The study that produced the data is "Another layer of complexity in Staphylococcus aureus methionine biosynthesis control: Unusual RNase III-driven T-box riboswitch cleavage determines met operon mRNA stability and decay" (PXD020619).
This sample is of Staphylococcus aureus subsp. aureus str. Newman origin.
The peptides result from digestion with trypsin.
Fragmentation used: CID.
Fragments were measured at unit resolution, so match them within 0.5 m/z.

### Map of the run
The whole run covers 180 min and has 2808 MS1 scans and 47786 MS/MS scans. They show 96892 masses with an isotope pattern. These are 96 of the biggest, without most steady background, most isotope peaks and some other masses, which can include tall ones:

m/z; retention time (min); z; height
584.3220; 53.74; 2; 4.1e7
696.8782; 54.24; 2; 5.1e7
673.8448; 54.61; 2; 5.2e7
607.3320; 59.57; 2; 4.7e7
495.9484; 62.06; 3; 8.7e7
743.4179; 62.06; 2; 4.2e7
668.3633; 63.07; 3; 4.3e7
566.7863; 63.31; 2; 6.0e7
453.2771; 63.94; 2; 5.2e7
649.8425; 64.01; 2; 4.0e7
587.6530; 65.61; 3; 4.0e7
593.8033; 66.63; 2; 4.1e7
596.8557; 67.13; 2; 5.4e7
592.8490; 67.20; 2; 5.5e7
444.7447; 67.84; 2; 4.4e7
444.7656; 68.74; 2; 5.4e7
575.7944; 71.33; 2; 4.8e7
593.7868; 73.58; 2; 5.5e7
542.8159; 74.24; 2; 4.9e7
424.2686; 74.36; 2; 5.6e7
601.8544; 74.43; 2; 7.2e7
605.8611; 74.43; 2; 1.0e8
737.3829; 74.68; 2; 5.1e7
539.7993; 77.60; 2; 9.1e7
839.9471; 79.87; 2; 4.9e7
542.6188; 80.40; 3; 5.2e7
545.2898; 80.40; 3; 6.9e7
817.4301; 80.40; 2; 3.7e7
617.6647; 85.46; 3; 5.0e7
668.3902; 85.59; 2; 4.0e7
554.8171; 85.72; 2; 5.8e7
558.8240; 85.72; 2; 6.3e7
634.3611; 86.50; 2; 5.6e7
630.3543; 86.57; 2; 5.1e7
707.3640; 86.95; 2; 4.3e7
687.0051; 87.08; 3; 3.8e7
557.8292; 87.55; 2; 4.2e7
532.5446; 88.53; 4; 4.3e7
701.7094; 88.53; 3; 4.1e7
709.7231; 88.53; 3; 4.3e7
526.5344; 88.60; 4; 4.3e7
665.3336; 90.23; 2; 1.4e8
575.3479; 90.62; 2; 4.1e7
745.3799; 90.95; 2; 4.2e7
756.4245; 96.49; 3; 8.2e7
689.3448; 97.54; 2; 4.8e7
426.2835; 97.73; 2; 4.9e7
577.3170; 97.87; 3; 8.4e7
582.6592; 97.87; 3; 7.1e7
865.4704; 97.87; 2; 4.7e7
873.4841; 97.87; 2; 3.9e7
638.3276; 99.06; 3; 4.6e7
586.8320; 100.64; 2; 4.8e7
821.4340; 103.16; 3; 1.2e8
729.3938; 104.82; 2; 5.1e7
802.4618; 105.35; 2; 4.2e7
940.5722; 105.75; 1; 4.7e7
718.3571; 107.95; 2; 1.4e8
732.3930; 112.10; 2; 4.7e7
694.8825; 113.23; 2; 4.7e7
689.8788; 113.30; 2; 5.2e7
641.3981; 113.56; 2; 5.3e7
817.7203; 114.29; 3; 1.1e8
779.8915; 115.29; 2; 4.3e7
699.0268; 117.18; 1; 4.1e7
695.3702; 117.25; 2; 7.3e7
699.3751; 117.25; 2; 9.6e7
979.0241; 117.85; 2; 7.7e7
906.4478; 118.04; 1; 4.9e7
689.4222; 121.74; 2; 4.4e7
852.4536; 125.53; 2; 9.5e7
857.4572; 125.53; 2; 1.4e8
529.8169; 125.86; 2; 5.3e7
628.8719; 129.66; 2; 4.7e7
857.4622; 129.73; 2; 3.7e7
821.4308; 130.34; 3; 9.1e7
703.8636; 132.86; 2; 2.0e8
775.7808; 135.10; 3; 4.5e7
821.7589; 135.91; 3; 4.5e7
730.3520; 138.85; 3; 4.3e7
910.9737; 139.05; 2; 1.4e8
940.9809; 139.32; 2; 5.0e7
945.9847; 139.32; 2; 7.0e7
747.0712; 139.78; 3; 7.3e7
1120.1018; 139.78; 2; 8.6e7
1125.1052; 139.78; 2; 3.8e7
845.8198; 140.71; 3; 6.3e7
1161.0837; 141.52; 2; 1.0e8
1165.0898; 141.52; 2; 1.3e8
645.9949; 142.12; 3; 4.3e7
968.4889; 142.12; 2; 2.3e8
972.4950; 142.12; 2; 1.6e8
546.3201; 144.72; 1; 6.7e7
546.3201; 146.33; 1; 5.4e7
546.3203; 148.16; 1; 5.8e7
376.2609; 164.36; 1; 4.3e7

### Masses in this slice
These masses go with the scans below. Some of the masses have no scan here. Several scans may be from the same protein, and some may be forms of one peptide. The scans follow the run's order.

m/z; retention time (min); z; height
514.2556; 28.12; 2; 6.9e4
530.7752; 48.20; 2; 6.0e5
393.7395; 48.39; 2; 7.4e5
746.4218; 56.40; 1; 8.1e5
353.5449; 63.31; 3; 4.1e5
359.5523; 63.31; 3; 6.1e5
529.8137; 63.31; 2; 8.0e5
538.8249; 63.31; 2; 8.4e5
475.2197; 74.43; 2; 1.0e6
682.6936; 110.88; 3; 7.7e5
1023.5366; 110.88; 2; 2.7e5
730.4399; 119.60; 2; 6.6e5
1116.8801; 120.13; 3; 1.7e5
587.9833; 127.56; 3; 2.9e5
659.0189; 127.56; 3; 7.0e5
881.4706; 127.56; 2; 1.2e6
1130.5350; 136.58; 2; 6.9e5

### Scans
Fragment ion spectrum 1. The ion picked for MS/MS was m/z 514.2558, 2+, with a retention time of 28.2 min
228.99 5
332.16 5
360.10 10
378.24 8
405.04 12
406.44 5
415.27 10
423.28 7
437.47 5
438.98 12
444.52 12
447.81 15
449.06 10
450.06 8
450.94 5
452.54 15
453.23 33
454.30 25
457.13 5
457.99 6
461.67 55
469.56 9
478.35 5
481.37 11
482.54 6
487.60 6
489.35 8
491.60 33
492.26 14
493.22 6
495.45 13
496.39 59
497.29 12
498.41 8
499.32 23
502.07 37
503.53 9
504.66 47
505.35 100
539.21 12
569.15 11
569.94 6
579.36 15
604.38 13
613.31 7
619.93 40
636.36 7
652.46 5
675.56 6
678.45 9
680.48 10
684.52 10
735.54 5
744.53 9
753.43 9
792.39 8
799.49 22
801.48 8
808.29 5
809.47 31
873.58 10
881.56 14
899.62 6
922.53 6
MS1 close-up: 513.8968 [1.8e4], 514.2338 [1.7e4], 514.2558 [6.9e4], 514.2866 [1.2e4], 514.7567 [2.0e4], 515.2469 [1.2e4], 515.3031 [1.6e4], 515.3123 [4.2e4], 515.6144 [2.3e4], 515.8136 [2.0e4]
Proposed peptide: NNGER[+10.0083]VEIS (prob. 0.99)
Source protein: Serine-protein kinase RsbW (rsbW, A6QIR1)
Marked peaks:
228.99 5 b2+
332.16 5 ?
360.10 10 ?
378.24 8 ?
405.04 12 ?
406.44 5 ?
415.27 10 b4+
423.28 7 ?
437.47 5 ?
438.98 12 ?
444.52 12 ?
447.81 15 ?
449.06 10 ?
450.06 8 ?
450.94 5 ?
452.54 15 ?
453.23 33 ?
454.30 25 ?
457.13 5 ?
457.99 6 ?
461.67 55 b8++
469.56 9 ?
478.35 5 ?
481.37 11 ?
482.54 6 ?
487.60 6 ?
489.35 8 ?
491.60 33 ?
492.26 14 ?
493.22 6 ?
495.45 13 ?
496.39 59 ?
497.29 12 ?
498.41 8 ?
499.32 23 ?
502.07 37 ?
503.53 9 ?
504.66 47 ?
505.35 100 precursor-H2O++
539.21 12 ?
569.15 11 ?
569.94 6 ?
579.36 15 ?
604.38 13 ?
613.31 7 y5+
619.93 40 ?
636.36 7 ?
652.46 5 ?
675.56 6 ?
678.45 9 ?
680.48 10 b6+
684.52 10 ?
735.54 5 ?
744.53 9 ?
753.43 9 ?
792.39 8 b7-NH3+
799.49 22 y7+
801.48 8 ?
808.29 5 ?
809.47 31 b7+
873.58 10 ?
881.56 14 ?
899.62 6 ?
922.53 6 b8+

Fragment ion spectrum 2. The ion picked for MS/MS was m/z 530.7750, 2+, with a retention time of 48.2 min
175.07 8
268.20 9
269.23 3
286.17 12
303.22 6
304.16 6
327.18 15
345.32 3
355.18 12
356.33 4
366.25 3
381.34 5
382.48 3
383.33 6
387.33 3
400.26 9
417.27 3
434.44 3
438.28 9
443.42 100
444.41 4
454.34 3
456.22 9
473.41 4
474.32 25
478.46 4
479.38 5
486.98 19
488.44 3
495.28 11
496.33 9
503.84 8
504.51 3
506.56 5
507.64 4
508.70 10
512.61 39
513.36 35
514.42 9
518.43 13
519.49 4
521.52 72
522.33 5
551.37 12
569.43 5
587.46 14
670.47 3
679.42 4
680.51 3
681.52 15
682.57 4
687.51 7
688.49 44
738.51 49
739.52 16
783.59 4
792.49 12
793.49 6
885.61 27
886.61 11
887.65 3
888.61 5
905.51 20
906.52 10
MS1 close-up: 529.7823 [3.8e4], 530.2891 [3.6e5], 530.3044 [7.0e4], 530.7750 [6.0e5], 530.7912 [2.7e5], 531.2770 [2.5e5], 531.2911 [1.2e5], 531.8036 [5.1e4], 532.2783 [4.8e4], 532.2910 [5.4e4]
Proposed peptide: ESGVTISMTK[+8.0142] (prob. 0.95)
Source protein: Serine-protein kinase RsbW (rsbW, A6QIR1)
Marked peaks:
175.07 8 ?
268.20 9 ?
269.23 3 ?
286.17 12 ?
303.22 6 ?
304.16 6 ?
327.18 15 ?
345.32 3 a4+
355.18 12 b4-H2O+
356.33 4 b4-H2O+ isotope
366.25 3 ?
381.34 5 ?
382.48 3 ?
383.33 6 ?
387.33 3 y3+
400.26 9 ?
417.27 3 ?
434.44 3 ?
438.28 9 ?
443.42 100 ?
444.41 4 ?
454.34 3 ?
456.22 9 ?
473.41 4 ?
474.32 25 y4+ or b5+
478.46 4 ?
479.38 5 ?
486.98 19 ?
488.44 3 ?
495.28 11 ?
496.33 9 ?
503.84 8 ?
504.51 3 ?
506.56 5 ?
507.64 4 ?
508.70 10 ?
512.61 39 ?
513.36 35 ?
514.42 9 ?
518.43 13 ?
519.49 4 ?
521.52 72 precursor-H2O++
522.33 5 ?
551.37 12 ?
569.43 5 ?
587.46 14 y5+
670.47 3 y6-H2O+
679.42 4 ?
680.51 3 ?
681.52 15 ?
682.57 4 ?
687.51 7 ?
688.49 44 y6+
738.51 49 ?
739.52 16 ?
783.59 4 ?
792.49 12 ?
793.49 6 ?
885.61 27 ?
886.61 11 ?
887.65 3 ?
888.61 5 b9-H2O+
905.51 20 ?
906.52 10 b9+

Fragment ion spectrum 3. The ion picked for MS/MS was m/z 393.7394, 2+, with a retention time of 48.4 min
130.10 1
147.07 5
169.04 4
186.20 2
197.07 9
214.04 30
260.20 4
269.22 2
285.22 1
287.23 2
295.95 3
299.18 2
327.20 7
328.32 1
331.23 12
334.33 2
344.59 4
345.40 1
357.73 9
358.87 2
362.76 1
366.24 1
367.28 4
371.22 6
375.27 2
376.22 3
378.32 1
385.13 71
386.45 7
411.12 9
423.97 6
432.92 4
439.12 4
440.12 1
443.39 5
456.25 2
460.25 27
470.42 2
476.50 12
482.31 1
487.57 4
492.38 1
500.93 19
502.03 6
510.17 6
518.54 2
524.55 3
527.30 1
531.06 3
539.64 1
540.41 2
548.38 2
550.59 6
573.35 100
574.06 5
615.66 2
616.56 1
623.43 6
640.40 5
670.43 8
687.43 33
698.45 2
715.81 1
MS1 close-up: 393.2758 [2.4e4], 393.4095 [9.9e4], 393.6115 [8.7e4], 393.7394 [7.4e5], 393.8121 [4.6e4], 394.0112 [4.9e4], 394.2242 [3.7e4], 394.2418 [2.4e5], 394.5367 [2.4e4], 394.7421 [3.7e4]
Proposed peptide: VNIEALK (prob. 0.50) / VNLEALK (prob. 0.50)
Source protein: 4-hydroxy-tetrahydrodipicolinate synthase (dapA, A6QGU6)
Marked peaks (first sequence):
130.10 1 ?
147.07 5 y1+
169.04 4 ?
186.20 2 a2+
197.07 9 b2-NH3+
214.04 30 b2+
260.20 4 y2+
269.22 2 ?
285.22 1 ?
287.23 2 ?
295.95 3 ?
299.18 2 ?
327.20 7 b3+
328.32 1 ?
331.23 12 y3+
334.33 2 ?
344.59 4 ?
345.40 1 ?
357.73 9 ?
358.87 2 ?
362.76 1 ?
366.24 1 ?
367.28 4 ?
371.22 6 ?
375.27 2 ?
376.22 3 ?
378.32 1 ?
385.13 71 precursor-H2O++
386.45 7 ?
411.12 9 ?
423.97 6 ?
432.92 4 ?
439.12 4 b4-NH3+
440.12 1 b4-NH3+ isotope
443.39 5 ?
456.25 2 ?
460.25 27 y4+
470.42 2 ?
476.50 12 ?
482.31 1 ?
487.57 4 ?
492.38 1 ?
500.93 19 ?
502.03 6 ?
510.17 6 b5-NH3+
518.54 2 ?
524.55 3 ?
527.30 1 ?
531.06 3 ?
539.64 1 ?
540.41 2 ?
548.38 2 ?
550.59 6 ?
573.35 100 y5+
574.06 5 ?
615.66 2 ?
616.56 1 ?
623.43 6 b6-NH3+
640.40 5 b6+
670.43 8 y6-NH3+
687.43 33 y6+
698.45 2 ?
715.81 1 ?

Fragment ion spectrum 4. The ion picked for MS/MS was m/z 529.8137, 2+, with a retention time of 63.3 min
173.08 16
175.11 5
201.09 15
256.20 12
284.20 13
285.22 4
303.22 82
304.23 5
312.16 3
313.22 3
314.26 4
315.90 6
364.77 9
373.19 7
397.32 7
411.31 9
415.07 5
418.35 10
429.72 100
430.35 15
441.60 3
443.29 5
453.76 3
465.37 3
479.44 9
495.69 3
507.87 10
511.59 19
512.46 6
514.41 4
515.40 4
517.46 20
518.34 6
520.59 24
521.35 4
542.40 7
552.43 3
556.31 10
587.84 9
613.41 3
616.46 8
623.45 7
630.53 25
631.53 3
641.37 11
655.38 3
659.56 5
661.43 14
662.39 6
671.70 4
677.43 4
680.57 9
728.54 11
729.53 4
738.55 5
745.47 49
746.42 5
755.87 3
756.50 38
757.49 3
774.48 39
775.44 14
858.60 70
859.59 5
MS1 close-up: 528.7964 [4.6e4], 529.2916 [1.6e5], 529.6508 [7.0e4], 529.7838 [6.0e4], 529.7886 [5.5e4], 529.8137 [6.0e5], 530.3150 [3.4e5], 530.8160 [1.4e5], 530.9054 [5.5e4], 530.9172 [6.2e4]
Proposed peptide: TVIDLVDKR (prob. 0.99)
Source protein: 4-hydroxy-tetrahydrodipicolinate synthase (dapA, A6QGU6)
Marked peaks:
173.08 16 a2+
175.11 5 y1+
201.09 15 b2+
256.20 12 ?
284.20 13 ?
285.22 4 ?
303.22 82 y2+
304.23 5 ?
312.16 3 ?
313.22 3 ?
314.26 4 b3+
315.90 6 ?
364.77 9 ?
373.19 7 ?
397.32 7 ?
411.31 9 b4-H2O+
415.07 5 ?
418.35 10 y3+
429.72 100 y7++
430.35 15 ?
441.60 3 ?
443.29 5 ?
453.76 3 ?
465.37 3 ?
479.44 9 y8++
495.69 3 ?
507.87 10 ?
511.59 19 ?
512.46 6 ?
514.41 4 a5+
515.40 4 ?
517.46 20 y4+
518.34 6 y4+ isotope
520.59 24 ?
521.35 4 ?
542.40 7 b5+
552.43 3 ?
556.31 10 ?
587.84 9 ?
613.41 3 ?
616.46 8 ?
623.45 7 b6-H2O+
630.53 25 y5+
631.53 3 y5+ isotope
641.37 11 b6+
655.38 3 ?
659.56 5 ?
661.43 14 ?
662.39 6 ?
671.70 4 ?
677.43 4 ?
680.57 9 ?
728.54 11 y6-NH3+ or a7+
729.53 4 ?
738.55 5 b7-H2O+
745.47 49 y6+
746.42 5 y6+ isotope
755.87 3 ?
756.50 38 b7+
757.49 3 b7+ isotope
774.48 39 ?
775.44 14 ?
858.60 70 y7+
859.59 5 y7+ isotope

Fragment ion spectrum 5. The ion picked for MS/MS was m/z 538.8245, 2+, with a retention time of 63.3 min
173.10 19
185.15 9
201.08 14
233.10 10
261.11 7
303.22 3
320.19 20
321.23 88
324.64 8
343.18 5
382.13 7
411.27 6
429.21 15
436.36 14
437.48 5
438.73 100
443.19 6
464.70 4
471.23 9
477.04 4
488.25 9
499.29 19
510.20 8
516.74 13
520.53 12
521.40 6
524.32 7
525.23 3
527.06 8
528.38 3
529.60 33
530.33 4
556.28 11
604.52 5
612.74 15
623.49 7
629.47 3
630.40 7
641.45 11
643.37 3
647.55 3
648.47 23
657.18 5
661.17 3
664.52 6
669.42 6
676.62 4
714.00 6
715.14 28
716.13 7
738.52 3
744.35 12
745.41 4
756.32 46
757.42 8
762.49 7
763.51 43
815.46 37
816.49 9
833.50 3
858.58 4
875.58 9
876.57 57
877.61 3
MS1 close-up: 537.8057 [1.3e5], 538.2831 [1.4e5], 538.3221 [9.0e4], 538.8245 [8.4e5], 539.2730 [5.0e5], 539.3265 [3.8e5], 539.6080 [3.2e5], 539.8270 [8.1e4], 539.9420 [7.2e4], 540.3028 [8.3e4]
Compared with scan 4, the neutral mass is about 18.02 Da heavier. Shared peaks include that scan's b2+, b6+ and b7+. Shifted by that mass: that scan's y2+ to 321.23, y3+ to 436.36, y5+ to 648.47, y6+ to 763.51, y7+ to 876.57.
Proposed peptide: TVIDLVDK[+8.0142]R[+10.0083] (prob. 0.99)
Source protein: 4-hydroxy-tetrahydrodipicolinate synthase (dapA, A6QGU6)
Marked peaks:
173.10 19 a2+
185.15 9 y1+
201.08 14 b2+
233.10 10 ?
261.11 7 ?
303.22 3 y2-H2O+
320.19 20 ?
321.23 88 y2+
324.64 8 ?
343.18 5 ?
382.13 7 ?
411.27 6 b4-H2O+
429.21 15 b4+
436.36 14 y3+
437.48 5 y3+ isotope
438.73 100 y7++
443.19 6 ?
464.70 4 ?
471.23 9 ?
477.04 4 ?
488.25 9 y8++
499.29 19 ?
510.20 8 ?
516.74 13 ?
520.53 12 ?
521.40 6 ?
524.32 7 b5-H2O+
525.23 3 ?
527.06 8 ?
528.38 3 ?
529.60 33 precursor-H2O++
530.33 4 ?
556.28 11 ?
604.52 5 ?
612.74 15 ?
623.49 7 b6-H2O+
629.47 3 ?
630.40 7 y5-H2O+
641.45 11 b6+
643.37 3 ?
647.55 3 ?
648.47 23 y5+
657.18 5 ?
661.17 3 ?
664.52 6 ?
669.42 6 ?
676.62 4 ?
714.00 6 ?
715.14 28 ?
716.13 7 ?
738.52 3 b7-H2O+
744.35 12 ?
745.41 4 ?
756.32 46 b7+
757.42 8 b7+ isotope
762.49 7 ?
763.51 43 y6+
815.46 37 ?
816.49 9 ?
833.50 3 ?
858.58 4 y7-H2O+
875.58 9 b8-NH3+
876.57 57 y7+
877.61 3 y7+ isotope

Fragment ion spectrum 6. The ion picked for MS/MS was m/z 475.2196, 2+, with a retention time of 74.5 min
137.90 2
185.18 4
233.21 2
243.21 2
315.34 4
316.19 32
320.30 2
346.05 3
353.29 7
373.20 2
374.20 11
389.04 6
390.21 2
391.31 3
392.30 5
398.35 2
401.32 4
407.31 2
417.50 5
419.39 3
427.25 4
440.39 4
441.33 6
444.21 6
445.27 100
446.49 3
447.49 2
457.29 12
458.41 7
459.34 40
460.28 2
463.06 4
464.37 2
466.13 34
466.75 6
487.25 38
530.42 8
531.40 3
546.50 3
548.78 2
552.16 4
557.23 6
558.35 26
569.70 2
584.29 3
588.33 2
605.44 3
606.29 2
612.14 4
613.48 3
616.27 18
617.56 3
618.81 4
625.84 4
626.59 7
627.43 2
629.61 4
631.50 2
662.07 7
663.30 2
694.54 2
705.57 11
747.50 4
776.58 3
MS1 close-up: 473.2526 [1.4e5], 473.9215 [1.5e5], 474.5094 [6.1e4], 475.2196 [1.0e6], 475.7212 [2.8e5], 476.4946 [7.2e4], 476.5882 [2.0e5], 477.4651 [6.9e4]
Proposed peptide: EDFIEMR[+10.0083] (prob. 0.99)
Source protein: Serine-protein kinase RsbW (rsbW, A6QIR1)
Marked peaks:
137.90 2 ?
185.18 4 y1+
233.21 2 ?
243.21 2 ?
315.34 4 ?
316.19 32 y2+
320.30 2 ?
346.05 3 ?
353.29 7 ?
373.20 2 ?
374.20 11 b3-H2O+
389.04 6 ?
390.21 2 ?
391.31 3 ?
392.30 5 b3+
398.35 2 ?
401.32 4 ?
407.31 2 ?
417.50 5 ?
419.39 3 ?
427.25 4 y3-H2O+
440.39 4 ?
441.33 6 ?
444.21 6 ?
445.27 100 y3+
446.49 3 ?
447.49 2 ?
457.29 12 ?
458.41 7 ?
459.34 40 ?
460.28 2 ?
463.06 4 ?
464.37 2 ?
466.13 34 precursor-H2O++
466.75 6 ?
487.25 38 b4-H2O+
530.42 8 ?
531.40 3 ?
546.50 3 ?
548.78 2 ?
552.16 4 ?
557.23 6 ?
558.35 26 y4+
569.70 2 ?
584.29 3 ?
588.33 2 ?
605.44 3 ?
606.29 2 ?
612.14 4 ?
613.48 3 ?
616.27 18 b5-H2O+
617.56 3 ?
618.81 4 ?
625.84 4 ?
626.59 7 ?
627.43 2 ?
629.61 4 ?
631.50 2 ?
662.07 7 ?
663.30 2 ?
694.54 2 ?
705.57 11 y5+
747.50 4 ?
776.58 3 ?

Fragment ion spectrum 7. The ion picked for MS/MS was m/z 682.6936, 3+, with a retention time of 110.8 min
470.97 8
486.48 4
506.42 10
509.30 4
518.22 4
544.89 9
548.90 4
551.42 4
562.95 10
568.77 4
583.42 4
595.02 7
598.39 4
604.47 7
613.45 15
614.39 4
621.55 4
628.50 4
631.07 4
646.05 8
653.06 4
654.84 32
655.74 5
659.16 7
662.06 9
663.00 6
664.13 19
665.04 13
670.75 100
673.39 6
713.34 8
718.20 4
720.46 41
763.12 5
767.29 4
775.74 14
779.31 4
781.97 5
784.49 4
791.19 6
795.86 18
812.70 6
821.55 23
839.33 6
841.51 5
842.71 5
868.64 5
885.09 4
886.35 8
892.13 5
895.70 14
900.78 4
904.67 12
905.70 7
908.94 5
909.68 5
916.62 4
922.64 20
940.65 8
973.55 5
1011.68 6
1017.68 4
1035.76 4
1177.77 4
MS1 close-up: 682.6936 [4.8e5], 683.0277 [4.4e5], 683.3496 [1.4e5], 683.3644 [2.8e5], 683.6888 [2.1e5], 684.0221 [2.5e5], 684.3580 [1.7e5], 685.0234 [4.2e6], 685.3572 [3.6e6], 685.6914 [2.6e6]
Proposed peptide: THLFEGVGVALTTPFTNNK (prob. 0.99)
Source protein: 4-hydroxy-tetrahydrodipicolinate synthase (dapA, A6QGU6)
Marked peaks:
470.97 8 b9++
486.48 4 ?
506.42 10 b10++
509.30 4 ?
518.22 4 ?
544.89 9 y10-H2O++
548.90 4 ?
551.42 4 ?
562.95 10 b11++
568.77 4 ?
583.42 4 ?
595.02 7 ?
598.39 4 ?
604.47 7 ?
613.45 15 b12++
614.39 4 ?
621.55 4 ?
628.50 4 b5+
631.07 4 ?
646.05 8 ?
653.06 4 ?
654.84 32 b13-H2O++
655.74 5 ?
659.16 7 ?
662.06 9 ?
663.00 6 ?
664.13 19 b13++
665.04 13 ?
670.75 100 ?
673.39 6 ?
713.34 8 ?
718.20 4 ?
720.46 41 y6+
763.12 5 ?
767.29 4 ?
775.74 14 ?
779.31 4 ?
781.97 5 ?
784.49 4 b7+
791.19 6 ?
795.86 18 ?
812.70 6 ?
821.55 23 y7+
839.33 6 ?
841.51 5 b8+
842.71 5 ?
868.64 5 ?
885.09 4 ?
886.35 8 ?
892.13 5 ?
895.70 14 y17-H2O++
900.78 4 ?
904.67 12 y17++
905.70 7 ?
908.94 5 ?
909.68 5 ?
916.62 4 ?
922.64 20 y8+
940.65 8 b9+
973.55 5 ?
1011.68 6 b10+
1017.68 4 ?
1035.76 4 y9+
1177.77 4 ?

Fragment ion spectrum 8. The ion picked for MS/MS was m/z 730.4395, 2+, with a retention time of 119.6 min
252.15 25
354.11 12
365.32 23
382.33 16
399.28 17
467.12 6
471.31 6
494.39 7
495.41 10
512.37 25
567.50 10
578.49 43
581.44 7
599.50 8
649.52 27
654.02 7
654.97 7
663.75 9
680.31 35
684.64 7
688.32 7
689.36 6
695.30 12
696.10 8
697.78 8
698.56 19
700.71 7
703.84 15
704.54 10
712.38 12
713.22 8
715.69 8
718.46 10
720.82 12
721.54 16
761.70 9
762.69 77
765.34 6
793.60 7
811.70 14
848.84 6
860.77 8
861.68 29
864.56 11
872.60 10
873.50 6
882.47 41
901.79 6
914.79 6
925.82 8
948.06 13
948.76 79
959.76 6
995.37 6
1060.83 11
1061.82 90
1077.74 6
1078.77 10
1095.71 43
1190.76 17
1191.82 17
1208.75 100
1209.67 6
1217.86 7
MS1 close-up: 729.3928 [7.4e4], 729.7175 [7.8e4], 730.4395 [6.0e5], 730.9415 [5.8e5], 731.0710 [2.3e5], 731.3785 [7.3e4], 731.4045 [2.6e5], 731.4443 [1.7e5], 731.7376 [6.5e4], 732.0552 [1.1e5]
Proposed peptide: GGQGVISVIANVIPK[+8.0142] (prob. 0.99)
Source protein: 4-hydroxy-tetrahydrodipicolinate synthase (dapA, A6QGU6)
Marked peaks:
252.15 25 y2+
354.11 12 ?
365.32 23 y3+
382.33 16 ?
399.28 17 b5+
467.12 6 ?
471.31 6 ?
494.39 7 b6-H2O+
495.41 10 b6-NH3+
512.37 25 b6+
567.50 10 ?
578.49 43 y5+
581.44 7 b7-H2O+
599.50 8 b7+
649.52 27 y6+
654.02 7 ?
654.97 7 ?
663.75 9 ?
680.31 35 ?
684.64 7 ?
688.32 7 ?
689.36 6 ?
695.30 12 ?
696.10 8 ?
697.78 8 ?
698.56 19 b8+
700.71 7 ?
703.84 15 ?
704.54 10 ?
712.38 12 ?
713.22 8 ?
715.69 8 ?
718.46 10 ?
720.82 12 ?
721.54 16 precursor-H2O++
761.70 9 ?
762.69 77 y7+
765.34 6 ?
793.60 7 b9-H2O+
811.70 14 b9+
848.84 6 ?
860.77 8 ?
861.68 29 y8+
864.56 11 b10-H2O+
872.60 10 ?
873.50 6 ?
882.47 41 b10+
901.79 6 ?
914.79 6 ?
925.82 8 ?
948.06 13 ?
948.76 79 y9+
959.76 6 ?
995.37 6 ?
1060.83 11 ?
1061.82 90 y10+
1077.74 6 b12-H2O+
1078.77 10 b12-NH3+
1095.71 43 b12+
1190.76 17 b13-H2O+
1191.82 17 ?
1208.75 100 b13+
1209.67 6 b13+ isotope
1217.86 7 y12+

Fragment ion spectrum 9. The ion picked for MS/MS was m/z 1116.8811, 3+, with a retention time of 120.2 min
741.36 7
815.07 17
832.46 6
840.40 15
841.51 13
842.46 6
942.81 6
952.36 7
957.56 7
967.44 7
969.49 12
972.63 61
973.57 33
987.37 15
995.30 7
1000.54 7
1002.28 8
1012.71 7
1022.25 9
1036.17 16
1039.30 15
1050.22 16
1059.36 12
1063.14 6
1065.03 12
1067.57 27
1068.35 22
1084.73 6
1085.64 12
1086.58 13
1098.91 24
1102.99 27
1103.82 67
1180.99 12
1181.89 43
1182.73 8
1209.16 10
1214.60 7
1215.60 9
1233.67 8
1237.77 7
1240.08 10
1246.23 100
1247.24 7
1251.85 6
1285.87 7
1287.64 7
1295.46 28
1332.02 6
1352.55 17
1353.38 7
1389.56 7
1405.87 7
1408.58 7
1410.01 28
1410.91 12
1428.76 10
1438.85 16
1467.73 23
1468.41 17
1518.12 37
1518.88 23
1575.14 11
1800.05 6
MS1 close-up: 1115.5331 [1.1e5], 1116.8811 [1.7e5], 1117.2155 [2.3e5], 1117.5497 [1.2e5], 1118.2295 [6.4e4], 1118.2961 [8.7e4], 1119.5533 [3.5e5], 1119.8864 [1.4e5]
Proposed peptide: EALTDDNVEGVAGYDGLSLSQQIPLSEHVYK via the M+1 peak (prob. 0.70)
Source protein: D-lactate dehydrogenase (NWMN_2459, A0A0H3KAJ0), if the peptide is right
Marked peaks:
741.36 7 b7-H2O+
815.07 17 y14++
832.46 6 ?
840.40 15 b8-H2O+
841.51 13 ?
842.46 6 ?
942.81 6 ?
952.36 7 ?
957.56 7 y17++
967.44 7 ?
969.49 12 b9-H2O+
972.63 61 y8+
973.57 33 y8+ isotope
987.37 15 b9+
995.30 7 ?
1000.54 7 ?
1002.28 8 ?
1012.71 7 ?
1022.25 9 ?
1036.17 16 ?
1039.30 15 y18++
1050.22 16 y29+++
1059.36 12 ?
1063.14 6 ?
1065.03 12 ?
1067.57 27 y19++ or y9-H2O+
1068.35 22 ?
1084.73 6 ?
1085.64 12 y9+
1086.58 13 ?
1098.91 24 ?
1102.99 27 y20++
1103.82 67 ?
1180.99 12 y22++
1181.89 43 ?
1182.73 8 ?
1209.16 10 ?
1214.60 7 b12+
1215.60 9 ?
1233.67 8 ?
1237.77 7 ?
1240.08 10 ?
1246.23 100 ?
1247.24 7 ?
1251.85 6 ?
1285.87 7 ?
1287.64 7 ?
1295.46 28 y24++
1332.02 6 ?
1352.55 17 y25++
1353.38 7 ?
1389.56 7 ?
1405.87 7 ?
1408.58 7 ?
1410.01 28 y26++
1410.91 12 ?
1428.76 10 y12+
1438.85 16 ?
1467.73 23 ?
1468.41 17 ?
1518.12 37 y28++
1518.88 23 ?
1575.14 11 ?
1800.05 6 ?

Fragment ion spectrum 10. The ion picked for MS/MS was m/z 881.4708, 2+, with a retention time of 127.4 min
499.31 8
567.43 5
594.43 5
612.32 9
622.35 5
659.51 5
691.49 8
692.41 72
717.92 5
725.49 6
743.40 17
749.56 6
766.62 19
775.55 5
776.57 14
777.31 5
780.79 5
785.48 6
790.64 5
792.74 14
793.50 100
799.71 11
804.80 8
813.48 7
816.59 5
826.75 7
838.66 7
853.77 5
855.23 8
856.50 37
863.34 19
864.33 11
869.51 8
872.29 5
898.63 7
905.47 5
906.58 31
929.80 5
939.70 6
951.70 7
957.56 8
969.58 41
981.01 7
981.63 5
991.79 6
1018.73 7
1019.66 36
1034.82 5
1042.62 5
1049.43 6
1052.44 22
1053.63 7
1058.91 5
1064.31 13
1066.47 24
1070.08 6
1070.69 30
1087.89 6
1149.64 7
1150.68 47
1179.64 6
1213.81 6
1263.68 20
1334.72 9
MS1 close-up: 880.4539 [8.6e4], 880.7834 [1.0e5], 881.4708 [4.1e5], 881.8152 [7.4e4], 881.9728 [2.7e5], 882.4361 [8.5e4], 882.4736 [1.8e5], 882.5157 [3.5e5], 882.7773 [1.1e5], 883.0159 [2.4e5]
Proposed peptide: ALGADAIMLITPYYNK[+8.0142] (prob. 0.99)
Source protein: 4-hydroxy-tetrahydrodipicolinate synthase (dapA, A6QGU6)
Marked peaks:
499.31 8 b6+
567.43 5 ?
594.43 5 b7-H2O+
612.32 9 b7+
622.35 5 ?
659.51 5 ?
691.49 8 ?
692.41 72 y5+
717.92 5 ?
725.49 6 ?
743.40 17 b8+
749.56 6 ?
766.62 19 ?
775.55 5 ?
776.57 14 ?
777.31 5 ?
780.79 5 ?
785.48 6 ?
790.64 5 ?
792.74 14 ?
793.50 100 y6+
799.71 11 ?
804.80 8 ?
813.48 7 ?
816.59 5 ?
826.75 7 ?
838.66 7 ?
853.77 5 ?
855.23 8 ?
856.50 37 b9+
863.34 19 ?
864.33 11 ?
869.51 8 ?
872.29 5 ?
898.63 7 ?
905.47 5 ?
906.58 31 y7+
929.80 5 ?
939.70 6 ?
951.70 7 ?
957.56 8 ?
969.58 41 b10+
981.01 7 ?
981.63 5 ?
991.79 6 ?
1018.73 7 ?
1019.66 36 y8+
1034.82 5 ?
1042.62 5 a11+
1049.43 6 ?
1052.44 22 ?
1053.63 7 ?
1058.91 5 ?
1064.31 13 ?
1066.47 24 ?
1070.08 6 ?
1070.69 30 b11+
1087.89 6 ?
1149.64 7 b12-H2O+
1150.68 47 y9+
1179.64 6 ?
1213.81 6 ?
1263.68 20 y10+
1334.72 9 y11+

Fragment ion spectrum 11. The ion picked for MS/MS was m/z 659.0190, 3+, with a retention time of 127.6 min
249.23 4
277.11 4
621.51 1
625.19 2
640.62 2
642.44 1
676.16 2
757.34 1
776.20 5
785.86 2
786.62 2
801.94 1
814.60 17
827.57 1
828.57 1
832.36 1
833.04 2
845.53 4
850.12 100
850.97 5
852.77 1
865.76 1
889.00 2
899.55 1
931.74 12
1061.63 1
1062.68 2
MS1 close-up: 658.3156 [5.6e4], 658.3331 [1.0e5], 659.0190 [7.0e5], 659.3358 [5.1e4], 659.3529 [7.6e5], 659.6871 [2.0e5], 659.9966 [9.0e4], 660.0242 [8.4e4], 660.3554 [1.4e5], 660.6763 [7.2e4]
Proposed peptide: IYAGGYAGEILNDLGFK[+8.0142]R[+10.0083] (prob. 0.90)
Source protein: Siderophore compound ABC transporter binding protein (sirA, A0A0H3K629)
Marked peaks:
249.23 4 a2+
277.11 4 b2+
621.51 1 ?
625.19 2 ?
640.62 2 ?
642.44 1 ?
676.16 2 ?
757.34 1 ?
776.20 5 ?
785.86 2 y14++
786.62 2 ?
801.94 1 ?
814.60 17 y15++
827.57 1 ?
828.57 1 ?
832.36 1 ?
833.04 2 ?
845.53 4 ?
850.12 100 y16++
850.97 5 ?
852.77 1 ?
865.76 1 ?
889.00 2 ?
899.55 1 ?
931.74 12 y17++
1061.63 1 ?
1062.68 2 ?

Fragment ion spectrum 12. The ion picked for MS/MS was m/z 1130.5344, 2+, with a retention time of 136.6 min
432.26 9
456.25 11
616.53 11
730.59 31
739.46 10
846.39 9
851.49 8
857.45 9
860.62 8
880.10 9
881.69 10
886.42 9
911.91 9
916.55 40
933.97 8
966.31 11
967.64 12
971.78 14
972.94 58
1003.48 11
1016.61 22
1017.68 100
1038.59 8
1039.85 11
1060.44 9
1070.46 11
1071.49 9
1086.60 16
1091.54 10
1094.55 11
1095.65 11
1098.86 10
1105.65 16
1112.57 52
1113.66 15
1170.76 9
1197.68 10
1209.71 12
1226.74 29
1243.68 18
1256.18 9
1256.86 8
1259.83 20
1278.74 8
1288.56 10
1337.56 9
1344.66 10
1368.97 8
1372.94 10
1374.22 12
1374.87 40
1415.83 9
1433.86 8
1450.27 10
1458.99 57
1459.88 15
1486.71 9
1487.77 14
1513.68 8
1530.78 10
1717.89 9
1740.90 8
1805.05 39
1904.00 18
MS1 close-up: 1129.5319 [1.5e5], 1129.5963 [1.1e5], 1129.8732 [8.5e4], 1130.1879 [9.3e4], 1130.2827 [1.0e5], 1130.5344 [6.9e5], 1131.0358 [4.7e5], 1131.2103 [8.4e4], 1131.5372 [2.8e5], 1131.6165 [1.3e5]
Proposed peptide: NNQVSDDLDEITWNLAGGYK[+8.0142] (prob. 0.99)
Source protein: Siderophore compound ABC transporter binding protein (sirA, A0A0H3K629)
Marked peaks:
432.26 9 y4+
456.25 11 b4+
616.53 11 y6+
730.59 31 y7+
739.46 10 ?
846.39 9 ?
851.49 8 ?
857.45 9 ?
860.62 8 ?
880.10 9 ?
881.69 10 ?
886.42 9 b8+
911.91 9 ?
916.55 40 y8+
933.97 8 ?
966.31 11 ?
967.64 12 ?
971.78 14 ?
972.94 58 ?
1003.48 11 ?
1016.61 22 y18++
1017.68 100 y9+
1038.59 8 ?
1039.85 11 ?
1060.44 9 ?
1070.46 11 ?
1071.49 9 ?
1086.60 16 ?
1091.54 10 ?
1094.55 11 ?
1095.65 11 ?
1098.86 10 ?
1105.65 16 ?
1112.57 52 b10-H2O+
1113.66 15 b10-H2O+ isotope
1170.76 9 ?
1197.68 10 ?
1209.71 12 ?
1226.74 29 b11-NH3+
1243.68 18 b11+
1256.18 9 ?
1256.86 8 ?
1259.83 20 y11+
1278.74 8 ?
1288.56 10 ?
1337.56 9 ?
1344.66 10 b12+
1368.97 8 ?
1372.94 10 ?
1374.22 12 ?
1374.87 40 y12+
1415.83 9 ?
1433.86 8 ?
1450.27 10 ?
1458.99 57 ?
1459.88 15 ?
1486.71 9 ?
1487.77 14 y13+
1513.68 8 b13-NH3+
1530.78 10 b13+
1717.89 9 y15+
1740.90 8 b15-NH3+
1805.05 39 y16+
1904.00 18 y17+

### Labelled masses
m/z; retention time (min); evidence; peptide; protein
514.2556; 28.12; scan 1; NNGER[+10.0083]VEIS; rsbW
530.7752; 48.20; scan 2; ESGVTISMTK[+8.0142]; rsbW
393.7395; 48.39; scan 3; VNIEALK (I or L uncertain); dapA
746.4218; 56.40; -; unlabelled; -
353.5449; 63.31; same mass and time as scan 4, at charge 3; TVIDLVDKR; dapA
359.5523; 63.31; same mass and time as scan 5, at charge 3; TVIDLVDK[+8.0142]R[+10.0083]; dapA
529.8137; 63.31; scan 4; TVIDLVDKR; dapA
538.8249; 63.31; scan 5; TVIDLVDK[+8.0142]R[+10.0083]; dapA
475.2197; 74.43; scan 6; EDFIEMR[+10.0083]; rsbW
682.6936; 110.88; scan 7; THLFEGVGVALTTPFTNNK; dapA
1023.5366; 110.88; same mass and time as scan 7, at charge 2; THLFEGVGVALTTPFTNNK; dapA
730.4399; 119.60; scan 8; GGQGVISVIANVIPK[+8.0142]; dapA
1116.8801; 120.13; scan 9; EALTDDNVEGVAGYDGLSLSQQIPLSEHVYK via the M+1 peak (uncertain); D-lactate dehydrogenase (A0A0H3KAJ0), if the peptide is right
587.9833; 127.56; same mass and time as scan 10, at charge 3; ALGADAIMLITPYYNK[+8.0142]; dapA
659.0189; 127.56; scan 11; IYAGGYAGEILNDLGFK[+8.0142]R[+10.0083]; sirA
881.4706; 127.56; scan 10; ALGADAIMLITPYYNK[+8.0142]; dapA
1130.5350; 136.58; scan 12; NNQVSDDLDEITWNLAGGYK[+8.0142]; sirA

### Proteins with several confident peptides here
- Scans 1, 2 and 6: 3 peptides of Serine-protein kinase RsbW (rsbW, A6QIR1). These scans cover residues 5-11, 133-142 and 151-159 of its 159 residues.
- Scans 3, 4, 5, 7, 8 and 10: 5 peptides of 4-hydroxy-tetrahydrodipicolinate synthase (dapA, A6QGU6). These scans cover residues 2-27, 64-72, 96-111 and 201-215 of its 295 residues.
- Scans 11 and 12: 2 peptides of Siderophore compound ABC transporter binding protein (sirA, A0A0H3K629). These scans cover residues 207-224 and 291-310 of its 330 residues.